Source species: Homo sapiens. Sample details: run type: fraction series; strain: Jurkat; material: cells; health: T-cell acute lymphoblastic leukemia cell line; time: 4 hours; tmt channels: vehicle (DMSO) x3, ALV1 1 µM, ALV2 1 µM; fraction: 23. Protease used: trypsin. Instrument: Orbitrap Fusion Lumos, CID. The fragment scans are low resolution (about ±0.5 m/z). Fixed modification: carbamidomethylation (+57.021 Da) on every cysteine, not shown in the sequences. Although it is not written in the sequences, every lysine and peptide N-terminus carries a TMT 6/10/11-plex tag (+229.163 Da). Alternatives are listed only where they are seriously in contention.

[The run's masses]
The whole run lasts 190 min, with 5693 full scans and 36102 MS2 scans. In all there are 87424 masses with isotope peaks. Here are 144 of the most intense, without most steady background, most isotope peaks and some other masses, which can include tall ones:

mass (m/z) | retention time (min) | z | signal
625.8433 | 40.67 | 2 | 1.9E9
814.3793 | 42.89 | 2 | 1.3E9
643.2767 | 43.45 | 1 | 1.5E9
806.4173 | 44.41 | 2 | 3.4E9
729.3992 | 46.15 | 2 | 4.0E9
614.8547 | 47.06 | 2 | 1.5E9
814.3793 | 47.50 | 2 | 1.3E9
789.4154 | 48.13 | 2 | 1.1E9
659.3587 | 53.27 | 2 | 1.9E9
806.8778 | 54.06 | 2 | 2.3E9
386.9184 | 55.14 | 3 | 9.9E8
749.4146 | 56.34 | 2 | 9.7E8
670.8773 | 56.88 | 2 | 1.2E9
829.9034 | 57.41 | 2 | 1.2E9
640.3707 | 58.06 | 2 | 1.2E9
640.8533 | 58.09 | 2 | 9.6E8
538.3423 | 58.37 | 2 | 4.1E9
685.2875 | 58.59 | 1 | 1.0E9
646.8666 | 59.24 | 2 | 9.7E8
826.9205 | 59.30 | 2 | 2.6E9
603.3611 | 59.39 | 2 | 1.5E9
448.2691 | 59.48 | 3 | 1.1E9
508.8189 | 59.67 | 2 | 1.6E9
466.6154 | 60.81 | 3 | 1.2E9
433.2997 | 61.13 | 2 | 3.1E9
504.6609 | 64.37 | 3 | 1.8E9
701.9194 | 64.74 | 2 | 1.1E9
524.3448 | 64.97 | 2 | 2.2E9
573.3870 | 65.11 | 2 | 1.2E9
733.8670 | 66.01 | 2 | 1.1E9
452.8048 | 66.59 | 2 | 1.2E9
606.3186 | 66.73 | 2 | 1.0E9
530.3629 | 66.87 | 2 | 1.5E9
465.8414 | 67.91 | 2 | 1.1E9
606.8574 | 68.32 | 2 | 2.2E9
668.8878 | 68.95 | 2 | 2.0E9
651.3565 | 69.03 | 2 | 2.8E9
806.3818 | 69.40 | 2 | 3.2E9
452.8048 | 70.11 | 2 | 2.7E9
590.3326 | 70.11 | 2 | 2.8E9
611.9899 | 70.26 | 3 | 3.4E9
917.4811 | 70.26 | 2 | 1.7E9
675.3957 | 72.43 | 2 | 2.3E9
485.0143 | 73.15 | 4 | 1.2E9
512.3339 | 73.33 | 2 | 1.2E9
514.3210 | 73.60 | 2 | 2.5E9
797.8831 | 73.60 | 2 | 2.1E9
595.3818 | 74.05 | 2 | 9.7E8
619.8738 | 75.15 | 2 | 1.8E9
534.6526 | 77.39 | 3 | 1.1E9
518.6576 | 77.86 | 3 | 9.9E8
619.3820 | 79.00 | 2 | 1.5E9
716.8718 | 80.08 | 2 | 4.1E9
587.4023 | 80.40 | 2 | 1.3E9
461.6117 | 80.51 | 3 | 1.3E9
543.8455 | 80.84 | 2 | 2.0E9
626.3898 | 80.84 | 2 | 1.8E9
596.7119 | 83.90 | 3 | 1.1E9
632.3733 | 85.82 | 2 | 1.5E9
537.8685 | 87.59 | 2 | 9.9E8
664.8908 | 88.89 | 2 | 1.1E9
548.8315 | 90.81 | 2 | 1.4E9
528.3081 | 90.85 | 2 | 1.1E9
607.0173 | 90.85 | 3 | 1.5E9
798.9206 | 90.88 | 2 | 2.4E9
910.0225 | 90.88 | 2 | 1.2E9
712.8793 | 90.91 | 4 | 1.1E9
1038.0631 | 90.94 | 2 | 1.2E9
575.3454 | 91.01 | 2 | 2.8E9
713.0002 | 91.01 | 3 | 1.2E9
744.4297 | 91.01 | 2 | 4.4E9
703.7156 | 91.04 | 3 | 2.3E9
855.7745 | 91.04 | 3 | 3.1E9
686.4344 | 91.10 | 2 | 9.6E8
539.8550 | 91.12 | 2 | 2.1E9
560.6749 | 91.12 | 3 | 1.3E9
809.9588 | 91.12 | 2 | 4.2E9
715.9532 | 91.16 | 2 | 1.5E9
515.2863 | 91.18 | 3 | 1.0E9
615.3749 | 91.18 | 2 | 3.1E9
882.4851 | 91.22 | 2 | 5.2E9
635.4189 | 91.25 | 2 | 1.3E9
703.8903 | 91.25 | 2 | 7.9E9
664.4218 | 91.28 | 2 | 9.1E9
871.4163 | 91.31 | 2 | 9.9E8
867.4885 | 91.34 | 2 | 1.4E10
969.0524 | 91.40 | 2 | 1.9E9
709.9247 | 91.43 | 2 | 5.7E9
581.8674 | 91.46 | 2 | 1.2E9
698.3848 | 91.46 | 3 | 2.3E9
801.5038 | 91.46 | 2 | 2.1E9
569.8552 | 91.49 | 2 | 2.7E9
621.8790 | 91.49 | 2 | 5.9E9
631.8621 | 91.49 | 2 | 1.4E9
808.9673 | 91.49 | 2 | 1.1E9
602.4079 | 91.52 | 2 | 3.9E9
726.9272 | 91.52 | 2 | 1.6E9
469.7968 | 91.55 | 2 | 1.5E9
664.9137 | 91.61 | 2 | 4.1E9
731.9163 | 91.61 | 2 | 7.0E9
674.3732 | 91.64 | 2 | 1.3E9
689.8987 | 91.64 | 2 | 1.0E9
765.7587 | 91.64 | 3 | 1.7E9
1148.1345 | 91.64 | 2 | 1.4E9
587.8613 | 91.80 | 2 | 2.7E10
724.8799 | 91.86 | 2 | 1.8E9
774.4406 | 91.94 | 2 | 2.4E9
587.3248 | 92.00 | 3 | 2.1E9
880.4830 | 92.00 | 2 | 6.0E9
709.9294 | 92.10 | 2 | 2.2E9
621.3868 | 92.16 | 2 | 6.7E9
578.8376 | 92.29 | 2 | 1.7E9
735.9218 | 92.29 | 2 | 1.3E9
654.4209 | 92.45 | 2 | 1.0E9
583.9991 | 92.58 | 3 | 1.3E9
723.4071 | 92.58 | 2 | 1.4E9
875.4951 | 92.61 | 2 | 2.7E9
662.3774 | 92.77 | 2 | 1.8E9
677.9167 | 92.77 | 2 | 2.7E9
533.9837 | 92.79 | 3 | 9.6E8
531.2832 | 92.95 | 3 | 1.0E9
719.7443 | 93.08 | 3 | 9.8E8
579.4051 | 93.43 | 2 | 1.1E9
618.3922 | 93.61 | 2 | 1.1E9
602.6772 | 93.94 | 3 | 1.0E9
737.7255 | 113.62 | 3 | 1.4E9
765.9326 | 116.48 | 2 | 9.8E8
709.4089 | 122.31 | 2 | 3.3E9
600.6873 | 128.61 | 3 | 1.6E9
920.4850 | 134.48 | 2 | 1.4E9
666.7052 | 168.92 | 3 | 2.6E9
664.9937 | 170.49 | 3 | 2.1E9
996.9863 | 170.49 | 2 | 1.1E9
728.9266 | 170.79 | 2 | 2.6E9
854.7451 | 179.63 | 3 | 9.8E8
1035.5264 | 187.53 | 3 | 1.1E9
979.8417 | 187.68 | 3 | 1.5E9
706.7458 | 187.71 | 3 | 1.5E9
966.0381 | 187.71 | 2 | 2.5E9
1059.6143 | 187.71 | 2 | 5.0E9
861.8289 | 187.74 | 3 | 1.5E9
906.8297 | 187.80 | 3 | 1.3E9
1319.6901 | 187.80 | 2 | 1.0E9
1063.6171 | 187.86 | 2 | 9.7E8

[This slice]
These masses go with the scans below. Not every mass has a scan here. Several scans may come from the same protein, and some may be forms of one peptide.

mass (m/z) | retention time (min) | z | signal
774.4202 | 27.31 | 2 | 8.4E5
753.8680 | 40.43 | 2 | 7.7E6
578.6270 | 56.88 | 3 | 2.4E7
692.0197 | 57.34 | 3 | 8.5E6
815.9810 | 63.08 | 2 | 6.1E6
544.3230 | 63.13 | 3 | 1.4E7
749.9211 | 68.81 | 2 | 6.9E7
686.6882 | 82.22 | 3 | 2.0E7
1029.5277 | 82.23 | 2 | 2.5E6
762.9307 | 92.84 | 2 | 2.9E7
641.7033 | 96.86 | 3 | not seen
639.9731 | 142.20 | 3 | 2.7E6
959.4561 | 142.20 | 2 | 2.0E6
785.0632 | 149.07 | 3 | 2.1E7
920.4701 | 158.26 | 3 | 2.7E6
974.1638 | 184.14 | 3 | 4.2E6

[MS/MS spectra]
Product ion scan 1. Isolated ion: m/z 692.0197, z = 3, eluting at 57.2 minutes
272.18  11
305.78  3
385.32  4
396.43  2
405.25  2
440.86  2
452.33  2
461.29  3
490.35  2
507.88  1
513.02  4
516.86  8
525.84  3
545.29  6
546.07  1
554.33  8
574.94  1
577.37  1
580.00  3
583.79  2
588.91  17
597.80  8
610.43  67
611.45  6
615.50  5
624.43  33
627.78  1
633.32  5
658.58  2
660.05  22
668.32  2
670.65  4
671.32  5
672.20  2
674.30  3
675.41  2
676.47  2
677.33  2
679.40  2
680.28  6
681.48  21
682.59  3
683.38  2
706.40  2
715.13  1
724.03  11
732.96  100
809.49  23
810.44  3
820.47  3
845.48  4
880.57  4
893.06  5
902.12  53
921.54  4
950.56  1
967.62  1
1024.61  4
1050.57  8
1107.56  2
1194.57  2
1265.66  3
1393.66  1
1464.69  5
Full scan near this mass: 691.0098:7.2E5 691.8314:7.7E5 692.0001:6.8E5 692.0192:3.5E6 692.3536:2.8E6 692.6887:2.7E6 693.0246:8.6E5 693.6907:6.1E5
Likeliest peptide: LM[+15.9949]SENTEGSAQAPQLPR - almost certain, 99%
Peak identities: y2 = 272.18, y5^2+ = 305.78, y3 = 385.32, y7^2+ = 405.25, b2 = 490.35, y10^2+ = 513.02, b8-H2O^2+ = 545.29, b8^2+ = 554.33, b3 = 577.37, b9-H2O^2+ = 588.91, b9^2+ = 597.80, y5 = 610.43, y5 isotope = 611.45, b10-H2O^2+ = 624.43, b10^2+ = 633.32, y6 = 681.48, y6 isotope = 682.59, b4 = 706.40, b12-H2O^2+ = 724.03, b12^2+ = 732.96, y7 = 809.49, y7 isotope = 810.44, b5 = 820.47, b14^2+ = 845.48, y8 = 880.57, b15-H2O^2+ = 893.06, b15^2+ = 902.12, b6 = 921.54, y9 = 967.62, y10 = 1024.61, b7 = 1050.57, b8 = 1107.56, b9 = 1194.57, b10 = 1265.66, b11 = 1393.66, b12 = 1464.69

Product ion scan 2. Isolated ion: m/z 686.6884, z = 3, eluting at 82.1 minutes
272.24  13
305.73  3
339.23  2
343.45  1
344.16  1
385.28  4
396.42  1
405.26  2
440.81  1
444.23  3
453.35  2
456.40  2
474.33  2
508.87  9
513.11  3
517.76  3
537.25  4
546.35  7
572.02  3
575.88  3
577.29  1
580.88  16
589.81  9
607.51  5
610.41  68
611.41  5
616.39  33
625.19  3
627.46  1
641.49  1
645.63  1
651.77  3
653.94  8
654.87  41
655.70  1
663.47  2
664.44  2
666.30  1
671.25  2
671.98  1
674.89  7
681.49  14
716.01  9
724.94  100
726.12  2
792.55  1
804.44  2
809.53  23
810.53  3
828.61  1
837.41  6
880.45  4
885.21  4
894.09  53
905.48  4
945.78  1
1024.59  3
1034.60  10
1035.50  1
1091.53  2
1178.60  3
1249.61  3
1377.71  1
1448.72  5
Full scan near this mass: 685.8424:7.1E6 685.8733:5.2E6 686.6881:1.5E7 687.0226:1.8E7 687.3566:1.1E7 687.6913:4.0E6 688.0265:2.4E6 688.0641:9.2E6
Relative to scan 1, the neutral mass is about 15.99 Da lighter. The peaks in common include that scan's y3, y5, y5^2+, y6, y7, y8, y10 and y10^2+. Moved by the same mass: scan 1's b2 to 474.33, b5 to 804.44, b6 to 905.48, b7 to 1034.60, b8 to 1091.53.
Likeliest peptide: LMSENTEGSAQAPQLPR - almost certain, 99%
Peak identities: y2 = 272.24, y5^2+ = 305.73, y3 = 385.28, b2-H2O = 456.40, b2 = 474.33, b7-H2O^2+ = 508.87, y10^2+ = 513.11, b8-H2O^2+ = 537.25, b8^2+ = 546.35, b9-H2O^2+ = 580.88, b9^2+ = 589.81, y5 = 610.41, y5 isotope = 611.41, b10-H2O^2+ = 616.39, y6-H2O = 663.47, y6 = 681.49, b12-H2O^2+ = 716.01, b12^2+ = 724.94, b5 = 804.44, y7 = 809.53, y7 isotope = 810.53, b14^2+ = 837.41, y8 = 880.45, b15-H2O^2+ = 885.21, b15^2+ = 894.09, b6 = 905.48, y10 = 1024.59, b7 = 1034.60, b7 isotope = 1035.50, b8 = 1091.53, b9 = 1178.60, b10 = 1249.61, b11 = 1377.71, b12 = 1448.72

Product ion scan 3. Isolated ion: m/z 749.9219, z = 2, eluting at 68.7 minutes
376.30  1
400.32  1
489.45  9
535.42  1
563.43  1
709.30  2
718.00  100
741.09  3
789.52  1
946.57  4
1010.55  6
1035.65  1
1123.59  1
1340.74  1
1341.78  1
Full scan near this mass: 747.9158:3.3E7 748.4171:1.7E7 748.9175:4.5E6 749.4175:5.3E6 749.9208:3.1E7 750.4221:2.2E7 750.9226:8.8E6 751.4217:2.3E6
Likeliest peptide: GLYM[+15.9949]ANDLK - almost certain, 99%
Peak identities: y1 = 376.30, b2 = 400.32, y2 = 489.45, a3 = 535.42, b3 = 563.43, precursor-H2O^2+ = 741.09, y5 = 789.52, b7 = 1010.55, b8 = 1123.59

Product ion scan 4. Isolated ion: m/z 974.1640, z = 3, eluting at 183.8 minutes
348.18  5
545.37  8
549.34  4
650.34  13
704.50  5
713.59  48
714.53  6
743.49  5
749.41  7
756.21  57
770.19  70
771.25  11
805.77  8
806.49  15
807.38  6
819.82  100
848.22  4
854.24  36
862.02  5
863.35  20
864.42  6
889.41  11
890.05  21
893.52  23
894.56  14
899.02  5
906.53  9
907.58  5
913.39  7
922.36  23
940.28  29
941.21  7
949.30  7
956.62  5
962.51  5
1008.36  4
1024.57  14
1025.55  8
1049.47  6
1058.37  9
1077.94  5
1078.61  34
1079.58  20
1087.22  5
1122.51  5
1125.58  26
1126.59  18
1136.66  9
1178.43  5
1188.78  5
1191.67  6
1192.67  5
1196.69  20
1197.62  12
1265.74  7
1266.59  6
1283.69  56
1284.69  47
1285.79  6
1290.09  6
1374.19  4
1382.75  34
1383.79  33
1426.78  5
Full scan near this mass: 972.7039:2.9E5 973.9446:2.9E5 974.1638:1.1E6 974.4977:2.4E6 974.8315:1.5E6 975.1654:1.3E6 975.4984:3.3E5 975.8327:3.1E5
Likeliest peptide: LTTPTYGDLN[-17.0265]HLVSATMSGVTTCLR - more likely than not, 75%; alternatively other - less likely, 25%
Peak identities: b3 = 545.37, y4 = 549.34, y5 = 650.34, b11^2+ = 713.59, b5 = 743.49, y6 = 749.41, b12^2+ = 770.19, y7 = 806.49, y7 isotope = 807.38, b13^2+ = 819.82, b14-H2O^2+ or y24-H2O^3+ = 854.24, b14^2+ = 863.35, y8 = 893.52, y8 isotope = 894.56, b6 = 906.53, b6 isotope = 907.58, y17^2+ = 922.36, b16-H2O^2+ = 940.28, b16^2+ = 949.30, y9 = 1024.57, y9 isotope = 1025.55, b18^2+ = 1058.37, b8 = 1078.61, b8 isotope = 1079.58, y10 = 1125.58, y10 isotope = 1126.59, y22^2+ = 1188.78, b9 = 1191.67, b9 isotope = 1192.67, y11 = 1196.69, y11 isotope = 1197.62, y12-H2O = 1265.74, y12-H2O isotope = 1266.59, y12 = 1283.69, y12 isotope = 1284.69, y13 = 1382.75, y13 isotope = 1383.79

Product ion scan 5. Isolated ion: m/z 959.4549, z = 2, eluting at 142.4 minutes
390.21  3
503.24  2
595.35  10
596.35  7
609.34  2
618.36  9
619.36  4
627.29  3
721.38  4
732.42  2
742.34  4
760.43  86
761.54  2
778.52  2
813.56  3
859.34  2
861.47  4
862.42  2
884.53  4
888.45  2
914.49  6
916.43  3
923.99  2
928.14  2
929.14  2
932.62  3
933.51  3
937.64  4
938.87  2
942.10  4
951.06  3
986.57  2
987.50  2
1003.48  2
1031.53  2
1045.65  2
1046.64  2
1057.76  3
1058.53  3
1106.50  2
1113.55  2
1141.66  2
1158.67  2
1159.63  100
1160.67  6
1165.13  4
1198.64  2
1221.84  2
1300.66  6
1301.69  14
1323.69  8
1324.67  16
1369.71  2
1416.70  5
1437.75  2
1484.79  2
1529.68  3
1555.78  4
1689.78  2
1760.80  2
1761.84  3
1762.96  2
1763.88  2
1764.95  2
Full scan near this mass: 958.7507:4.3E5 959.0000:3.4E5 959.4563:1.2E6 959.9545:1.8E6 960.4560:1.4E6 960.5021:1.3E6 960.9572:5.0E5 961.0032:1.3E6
Likeliest peptide: CIDNEALYDICFR - highly likely, 90%
Peak identities: b1 = 390.21, y4 = 595.35, b3 = 618.36, b3 isotope = 619.36, b4 = 732.42, b5 = 861.47, b5 isotope = 862.42, b6-H2O = 914.49, b6 = 932.62, b7 = 1045.65, y10 = 1300.66, b9 = 1323.69

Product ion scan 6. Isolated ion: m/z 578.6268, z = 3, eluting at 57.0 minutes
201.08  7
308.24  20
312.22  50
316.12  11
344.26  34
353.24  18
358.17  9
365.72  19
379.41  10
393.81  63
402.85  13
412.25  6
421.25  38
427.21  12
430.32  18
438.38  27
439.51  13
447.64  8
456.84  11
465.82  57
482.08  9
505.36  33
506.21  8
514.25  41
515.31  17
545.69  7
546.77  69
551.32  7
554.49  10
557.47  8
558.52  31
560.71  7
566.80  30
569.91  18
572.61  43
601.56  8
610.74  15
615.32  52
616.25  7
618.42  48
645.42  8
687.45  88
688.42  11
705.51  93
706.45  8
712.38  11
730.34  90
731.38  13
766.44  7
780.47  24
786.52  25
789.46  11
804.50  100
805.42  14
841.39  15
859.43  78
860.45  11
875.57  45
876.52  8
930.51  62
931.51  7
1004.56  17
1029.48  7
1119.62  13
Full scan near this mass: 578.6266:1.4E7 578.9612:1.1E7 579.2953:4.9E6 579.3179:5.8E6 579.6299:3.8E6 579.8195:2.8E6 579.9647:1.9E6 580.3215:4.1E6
Likeliest peptide: QFLSVAEDTSDHR - almost certain, 99%
Peak identities: y5^2+ = 308.24, y2 = 312.22, y9^3+ = 344.26, b4^2+ = 353.24, b1 = 358.17, y6^2+ = 365.72, b5^2+ = 402.85, y3 = 427.21, y7^2+ = 430.32, b6^2+ = 438.38, y8-H2O^2+ = 456.84, y8^2+ = 465.82, b2 = 505.36, b2 isotope = 506.21, y4 = 514.25, b8-H2O^2+ = 551.32, precursor-H2O^3+ = 572.61, b9^2+ = 610.74, y5 = 615.32, y5 isotope = 616.25, b3 = 618.42, b10-H2O^2+ = 645.42, b4-H2O = 687.45, b4 = 705.51, b4 isotope = 706.45, y6 = 730.34, y6 isotope = 731.38, b12^2+ = 780.47, b5-H2O = 786.52, b5 = 804.50, b5 isotope = 805.42, y7-H2O = 841.39, y7 = 859.43, y7 isotope = 860.45, b6 = 875.57, b6 isotope = 876.52, y8 = 930.51, y8 isotope = 931.51, b7 = 1004.56, y9 = 1029.48, b8 = 1119.62

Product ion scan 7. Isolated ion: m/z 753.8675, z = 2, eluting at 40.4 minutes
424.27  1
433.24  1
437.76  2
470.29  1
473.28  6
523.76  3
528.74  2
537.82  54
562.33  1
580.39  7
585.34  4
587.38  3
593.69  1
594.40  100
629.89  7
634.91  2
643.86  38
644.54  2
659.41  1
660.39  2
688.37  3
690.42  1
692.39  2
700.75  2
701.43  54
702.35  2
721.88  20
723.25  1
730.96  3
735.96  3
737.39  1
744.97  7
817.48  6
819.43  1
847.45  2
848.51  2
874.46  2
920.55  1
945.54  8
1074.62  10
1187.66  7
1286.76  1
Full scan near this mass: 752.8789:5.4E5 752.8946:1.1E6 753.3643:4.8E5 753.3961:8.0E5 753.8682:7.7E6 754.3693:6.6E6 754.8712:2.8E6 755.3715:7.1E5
Likeliest peptide: GHYTEGAELVDS - almost certain, 99%
Peak identities: y4 = 433.24, b6^2+ = 437.76, b7^2+ = 473.28, b8^2+ = 537.82, y5 = 562.33, b3 = 587.38, b9^2+ = 594.40, b10^2+ = 643.86, a4 = 660.39, b4 = 688.37, b11^2+ = 701.43, precursor-H2O^2+ = 744.97, b5 = 817.48, b6 = 874.46, b7 = 945.54, b8 = 1074.62, b9 = 1187.66, b10 = 1286.76

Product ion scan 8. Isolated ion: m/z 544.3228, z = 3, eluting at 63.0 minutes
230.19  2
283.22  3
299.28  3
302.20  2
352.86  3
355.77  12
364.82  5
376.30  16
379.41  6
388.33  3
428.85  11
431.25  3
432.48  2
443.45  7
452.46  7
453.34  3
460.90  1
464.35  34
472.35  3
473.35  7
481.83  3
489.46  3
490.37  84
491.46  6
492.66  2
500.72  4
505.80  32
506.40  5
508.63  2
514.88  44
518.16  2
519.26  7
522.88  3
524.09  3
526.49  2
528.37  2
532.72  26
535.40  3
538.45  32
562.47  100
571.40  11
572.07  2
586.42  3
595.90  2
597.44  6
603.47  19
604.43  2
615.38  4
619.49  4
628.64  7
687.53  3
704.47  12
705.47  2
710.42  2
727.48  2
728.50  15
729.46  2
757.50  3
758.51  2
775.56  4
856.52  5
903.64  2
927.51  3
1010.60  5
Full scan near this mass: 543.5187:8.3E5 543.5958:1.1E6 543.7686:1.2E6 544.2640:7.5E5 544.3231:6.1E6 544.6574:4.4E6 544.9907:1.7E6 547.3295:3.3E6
Likeliest peptide: SNPSIQATLNK - almost certain, 99%
Peak identities: b5-H2O^2+ = 355.77, b5^2+ = 364.82, y1 = 376.30, y5^2+ = 388.33, b6^2+ = 428.85, b2 = 431.25, y6^2+ = 452.46, b7^2+ = 464.35, y2-H2O = 472.35, y2-NH3 = 473.35, y2 = 490.37, y2 isotope = 491.46, b8-H2O^2+ = 505.80, b8^2+ = 514.88, b3 = 528.37, precursor-H2O^3+ = 538.45, b9-H2O^2+ = 562.47, b9^2+ = 571.40, y3-NH3 = 586.42, b4-H2O = 597.44, y3 = 603.47, y3 isotope = 604.43, b4 = 615.38, y4 = 704.47, y4 isotope = 705.47, b5 = 728.50, b5 isotope = 729.46, y5-H2O = 757.50, y5-H2O isotope = 758.51, y5 = 775.56, b6 = 856.52, y6 = 903.64, b7 = 927.51, b8-H2O = 1010.60

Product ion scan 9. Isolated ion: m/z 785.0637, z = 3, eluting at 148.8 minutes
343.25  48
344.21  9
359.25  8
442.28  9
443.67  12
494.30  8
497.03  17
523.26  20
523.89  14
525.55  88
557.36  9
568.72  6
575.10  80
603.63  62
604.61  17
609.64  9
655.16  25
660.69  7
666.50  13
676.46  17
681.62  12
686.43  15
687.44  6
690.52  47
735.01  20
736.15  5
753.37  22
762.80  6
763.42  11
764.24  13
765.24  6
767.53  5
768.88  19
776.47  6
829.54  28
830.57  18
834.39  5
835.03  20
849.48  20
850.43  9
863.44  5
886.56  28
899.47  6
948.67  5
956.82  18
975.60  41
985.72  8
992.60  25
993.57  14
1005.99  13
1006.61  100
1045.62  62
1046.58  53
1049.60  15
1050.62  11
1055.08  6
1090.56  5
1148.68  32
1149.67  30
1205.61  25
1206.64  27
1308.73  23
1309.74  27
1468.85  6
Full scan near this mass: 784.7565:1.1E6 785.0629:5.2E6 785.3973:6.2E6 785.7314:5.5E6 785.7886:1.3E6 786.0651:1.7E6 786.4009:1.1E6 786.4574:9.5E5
Likeliest peptide: EPPLYYGVCPVYEDVPAR - almost certain, 99%
Peak identities: y3 = 343.25, b1 = 359.25, y4 = 442.28, y9^2+ = 523.26, b7^2+ or a3 = 525.55, y5 = 557.36, b8^2+ = 575.10, y10^2+ = 603.63, b9^2+ = 655.16, b4 = 666.50, y12^2+ = 681.62, y6 = 686.43, y6 isotope = 687.44, y13^2+ = 762.80, b5 = 829.54, b5 isotope = 830.57, b12^2+ = 834.39, y7 = 849.48, y7 isotope = 850.43, y8 = 948.67, b14^2+ = 956.82, b6 = 992.60, b6 isotope = 993.57, b15^2+ = 1005.99, y9 = 1045.62, b7 = 1049.60, b7 isotope = 1050.62, b8 = 1148.68, y10 = 1205.61, b9 = 1308.73

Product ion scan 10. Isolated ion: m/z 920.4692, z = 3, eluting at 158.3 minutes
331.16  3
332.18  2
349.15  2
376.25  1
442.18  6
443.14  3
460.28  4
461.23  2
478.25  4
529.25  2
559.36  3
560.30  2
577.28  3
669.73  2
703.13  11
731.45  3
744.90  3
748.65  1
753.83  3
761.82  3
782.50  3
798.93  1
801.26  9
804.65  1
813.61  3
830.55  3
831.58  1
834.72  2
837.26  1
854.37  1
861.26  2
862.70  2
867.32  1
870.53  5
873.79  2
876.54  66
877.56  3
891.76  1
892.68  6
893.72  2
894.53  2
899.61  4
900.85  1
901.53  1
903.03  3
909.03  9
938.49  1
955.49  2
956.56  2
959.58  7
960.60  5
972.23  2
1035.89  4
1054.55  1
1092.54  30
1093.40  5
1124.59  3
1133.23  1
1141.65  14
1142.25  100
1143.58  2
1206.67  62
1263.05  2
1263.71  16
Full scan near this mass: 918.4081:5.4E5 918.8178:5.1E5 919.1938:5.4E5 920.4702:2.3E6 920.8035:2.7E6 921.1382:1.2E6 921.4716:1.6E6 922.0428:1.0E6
Likeliest peptide: VSDTVVEPYNATLSVHQLVENTD - almost certain, 99%
Peak identities: y3-H2O = 331.16, y4-H2O = 460.28, y4 = 478.25, y5-H2O = 559.36, y5 = 577.28, b11^2+ = 703.13, b5 = 731.45, b13-H2O^2+ or y7-NH3 = 801.26, b6 = 830.55, b6 isotope = 831.58, b15^2+ = 903.03, b7 = 959.58, b7 isotope = 960.60, b17^2+ = 1035.89, b18^2+ = 1092.54, y10-NH3 = 1124.59, y10 = 1141.65

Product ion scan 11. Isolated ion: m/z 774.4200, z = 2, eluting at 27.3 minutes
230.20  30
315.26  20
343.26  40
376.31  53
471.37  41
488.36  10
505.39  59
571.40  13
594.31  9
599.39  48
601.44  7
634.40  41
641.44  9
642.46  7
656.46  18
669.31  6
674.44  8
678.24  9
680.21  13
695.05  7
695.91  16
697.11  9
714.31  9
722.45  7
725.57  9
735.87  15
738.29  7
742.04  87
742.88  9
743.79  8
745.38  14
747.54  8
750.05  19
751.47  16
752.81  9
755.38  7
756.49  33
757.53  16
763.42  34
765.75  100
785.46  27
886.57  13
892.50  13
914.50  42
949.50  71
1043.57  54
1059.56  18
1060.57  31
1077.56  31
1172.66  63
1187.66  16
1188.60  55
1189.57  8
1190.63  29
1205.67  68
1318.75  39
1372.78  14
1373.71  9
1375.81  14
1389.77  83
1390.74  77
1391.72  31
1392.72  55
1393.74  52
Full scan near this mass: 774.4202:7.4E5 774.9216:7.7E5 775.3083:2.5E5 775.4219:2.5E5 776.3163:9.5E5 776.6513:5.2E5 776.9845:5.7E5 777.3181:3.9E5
Likeliest peptide: IQQGEEEEK - almost certain, 99%
Peak identities: a1 = 315.26, b1 = 343.26, y1 = 376.31, b2 = 471.37, y2-NH3 = 488.36, y2 = 505.39, a3 = 571.40, y8-H2O^2+ = 594.31, b3 = 599.39, y3 = 634.40, b4 = 656.46, y4-H2O = 745.38, y4 = 763.42, precursor-H2O^2+ = 765.75, b5 = 785.46, a6 = 886.57, y5 = 892.50, b6 = 914.50, y6 = 949.50, b7 = 1043.57, y7-H2O = 1059.56, y7 = 1077.56, b8 = 1172.66, y8-H2O = 1187.66, y8 = 1205.67

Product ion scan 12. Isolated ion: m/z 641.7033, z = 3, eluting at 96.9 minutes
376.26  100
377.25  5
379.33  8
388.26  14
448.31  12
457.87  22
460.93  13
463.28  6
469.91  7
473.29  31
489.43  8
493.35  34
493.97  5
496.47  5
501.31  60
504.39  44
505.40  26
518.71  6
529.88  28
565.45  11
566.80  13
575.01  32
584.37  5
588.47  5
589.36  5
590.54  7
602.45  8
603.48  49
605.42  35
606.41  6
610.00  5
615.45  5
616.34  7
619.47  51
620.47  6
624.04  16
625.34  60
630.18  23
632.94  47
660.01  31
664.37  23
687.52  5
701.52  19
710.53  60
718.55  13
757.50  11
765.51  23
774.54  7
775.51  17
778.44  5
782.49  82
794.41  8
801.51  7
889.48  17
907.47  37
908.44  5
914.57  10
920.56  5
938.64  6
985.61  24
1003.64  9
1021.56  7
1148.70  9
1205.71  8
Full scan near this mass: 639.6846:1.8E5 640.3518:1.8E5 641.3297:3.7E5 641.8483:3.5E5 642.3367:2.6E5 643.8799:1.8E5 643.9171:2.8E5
Likeliest peptide: SLQENIAYGLTQK - almost certain, 99%
Peak identities: y1 = 376.26, y1 isotope = 377.25, y5^2+ = 388.26, b6^2+ = 457.87, y6-H2O^2+ = 460.93, y6^2+ = 469.91, b7^2+ = 493.35, y7-H2O^2+ = 496.47, y2 = 504.39, b8^2+ = 575.01, y3-NH3 = 588.47, b9^2+ = 603.48, y3 = 605.42, y3 isotope = 606.41, y9-H2O^2+ = 610.00, b10^2+ = 660.01, b4 = 687.52, y4-NH3 or b11-H2O^2+ = 701.52, b11^2+ = 710.53, y4 = 718.55, y5-H2O = 757.50, b12-H2O^2+ = 765.51, b12^2+ = 774.54, y5 = 775.51, b5 = 801.51, b6 = 914.57, y6-H2O = 920.56, y6 = 938.64, b7 = 985.61, b8 = 1148.70, b9 = 1205.71

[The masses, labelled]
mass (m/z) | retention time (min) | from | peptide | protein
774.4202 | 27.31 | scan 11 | IQQGEEEEK | HEATR6
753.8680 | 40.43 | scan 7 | GHYTEGAELVDS | TUBB (or a close relative)
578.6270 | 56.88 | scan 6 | QFLSVAEDTSDHR | HEATR6
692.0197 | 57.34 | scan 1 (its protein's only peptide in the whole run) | LM[+15.9949]SENTEGSAQAPQLPR | MAP4K5 (rests on one peptide)
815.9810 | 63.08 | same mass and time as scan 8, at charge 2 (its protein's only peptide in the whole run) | SNPSIQATLNK | CRTC3 (rests on one peptide)
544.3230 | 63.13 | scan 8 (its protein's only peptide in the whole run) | SNPSIQATLNK | CRTC3 (rests on one peptide)
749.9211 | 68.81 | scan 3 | GLYM[+15.9949]ANDLK | GSTK1
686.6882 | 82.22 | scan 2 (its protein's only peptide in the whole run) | LMSENTEGSAQAPQLPR | MAP4K5 (rests on one peptide)
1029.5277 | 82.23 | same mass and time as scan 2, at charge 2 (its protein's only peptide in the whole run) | LMSENTEGSAQAPQLPR | MAP4K5 (rests on one peptide)
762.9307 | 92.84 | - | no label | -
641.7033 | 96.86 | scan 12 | SLQENIAYGLTQK | TAP1
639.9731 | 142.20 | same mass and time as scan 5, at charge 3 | CIDNEALYDICFR | TUBB (or a close relative)
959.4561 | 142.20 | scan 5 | CIDNEALYDICFR | TUBB (or a close relative)
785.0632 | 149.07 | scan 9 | EPPLYYGVCPVYEDVPAR | ANKLE2
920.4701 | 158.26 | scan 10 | VSDTVVEPYNATLSVHQLVENTD | TUBB (or a close relative)
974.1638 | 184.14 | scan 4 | LTTPTYGDLN[-17.0265]HLVSATMSGVTTCLR (uncertain) | TUBB (or a close relative), if the peptide is right

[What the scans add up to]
- Scans 5, 7 and 10: 3 peptides of Tubulin beta chain (TUBB, P07437). These scans cover residues 104-115, 175-197 and 201-213 of its 444 residues. Each could also come from a close relative. Scan 4 may belong here too.
- Scans 6 and 11: 2 peptides of HEAT repeat-containing protein 6 (HEATR6, Q6AI08). These scans cover residues 326-334 and 490-502 of its 1181 residues.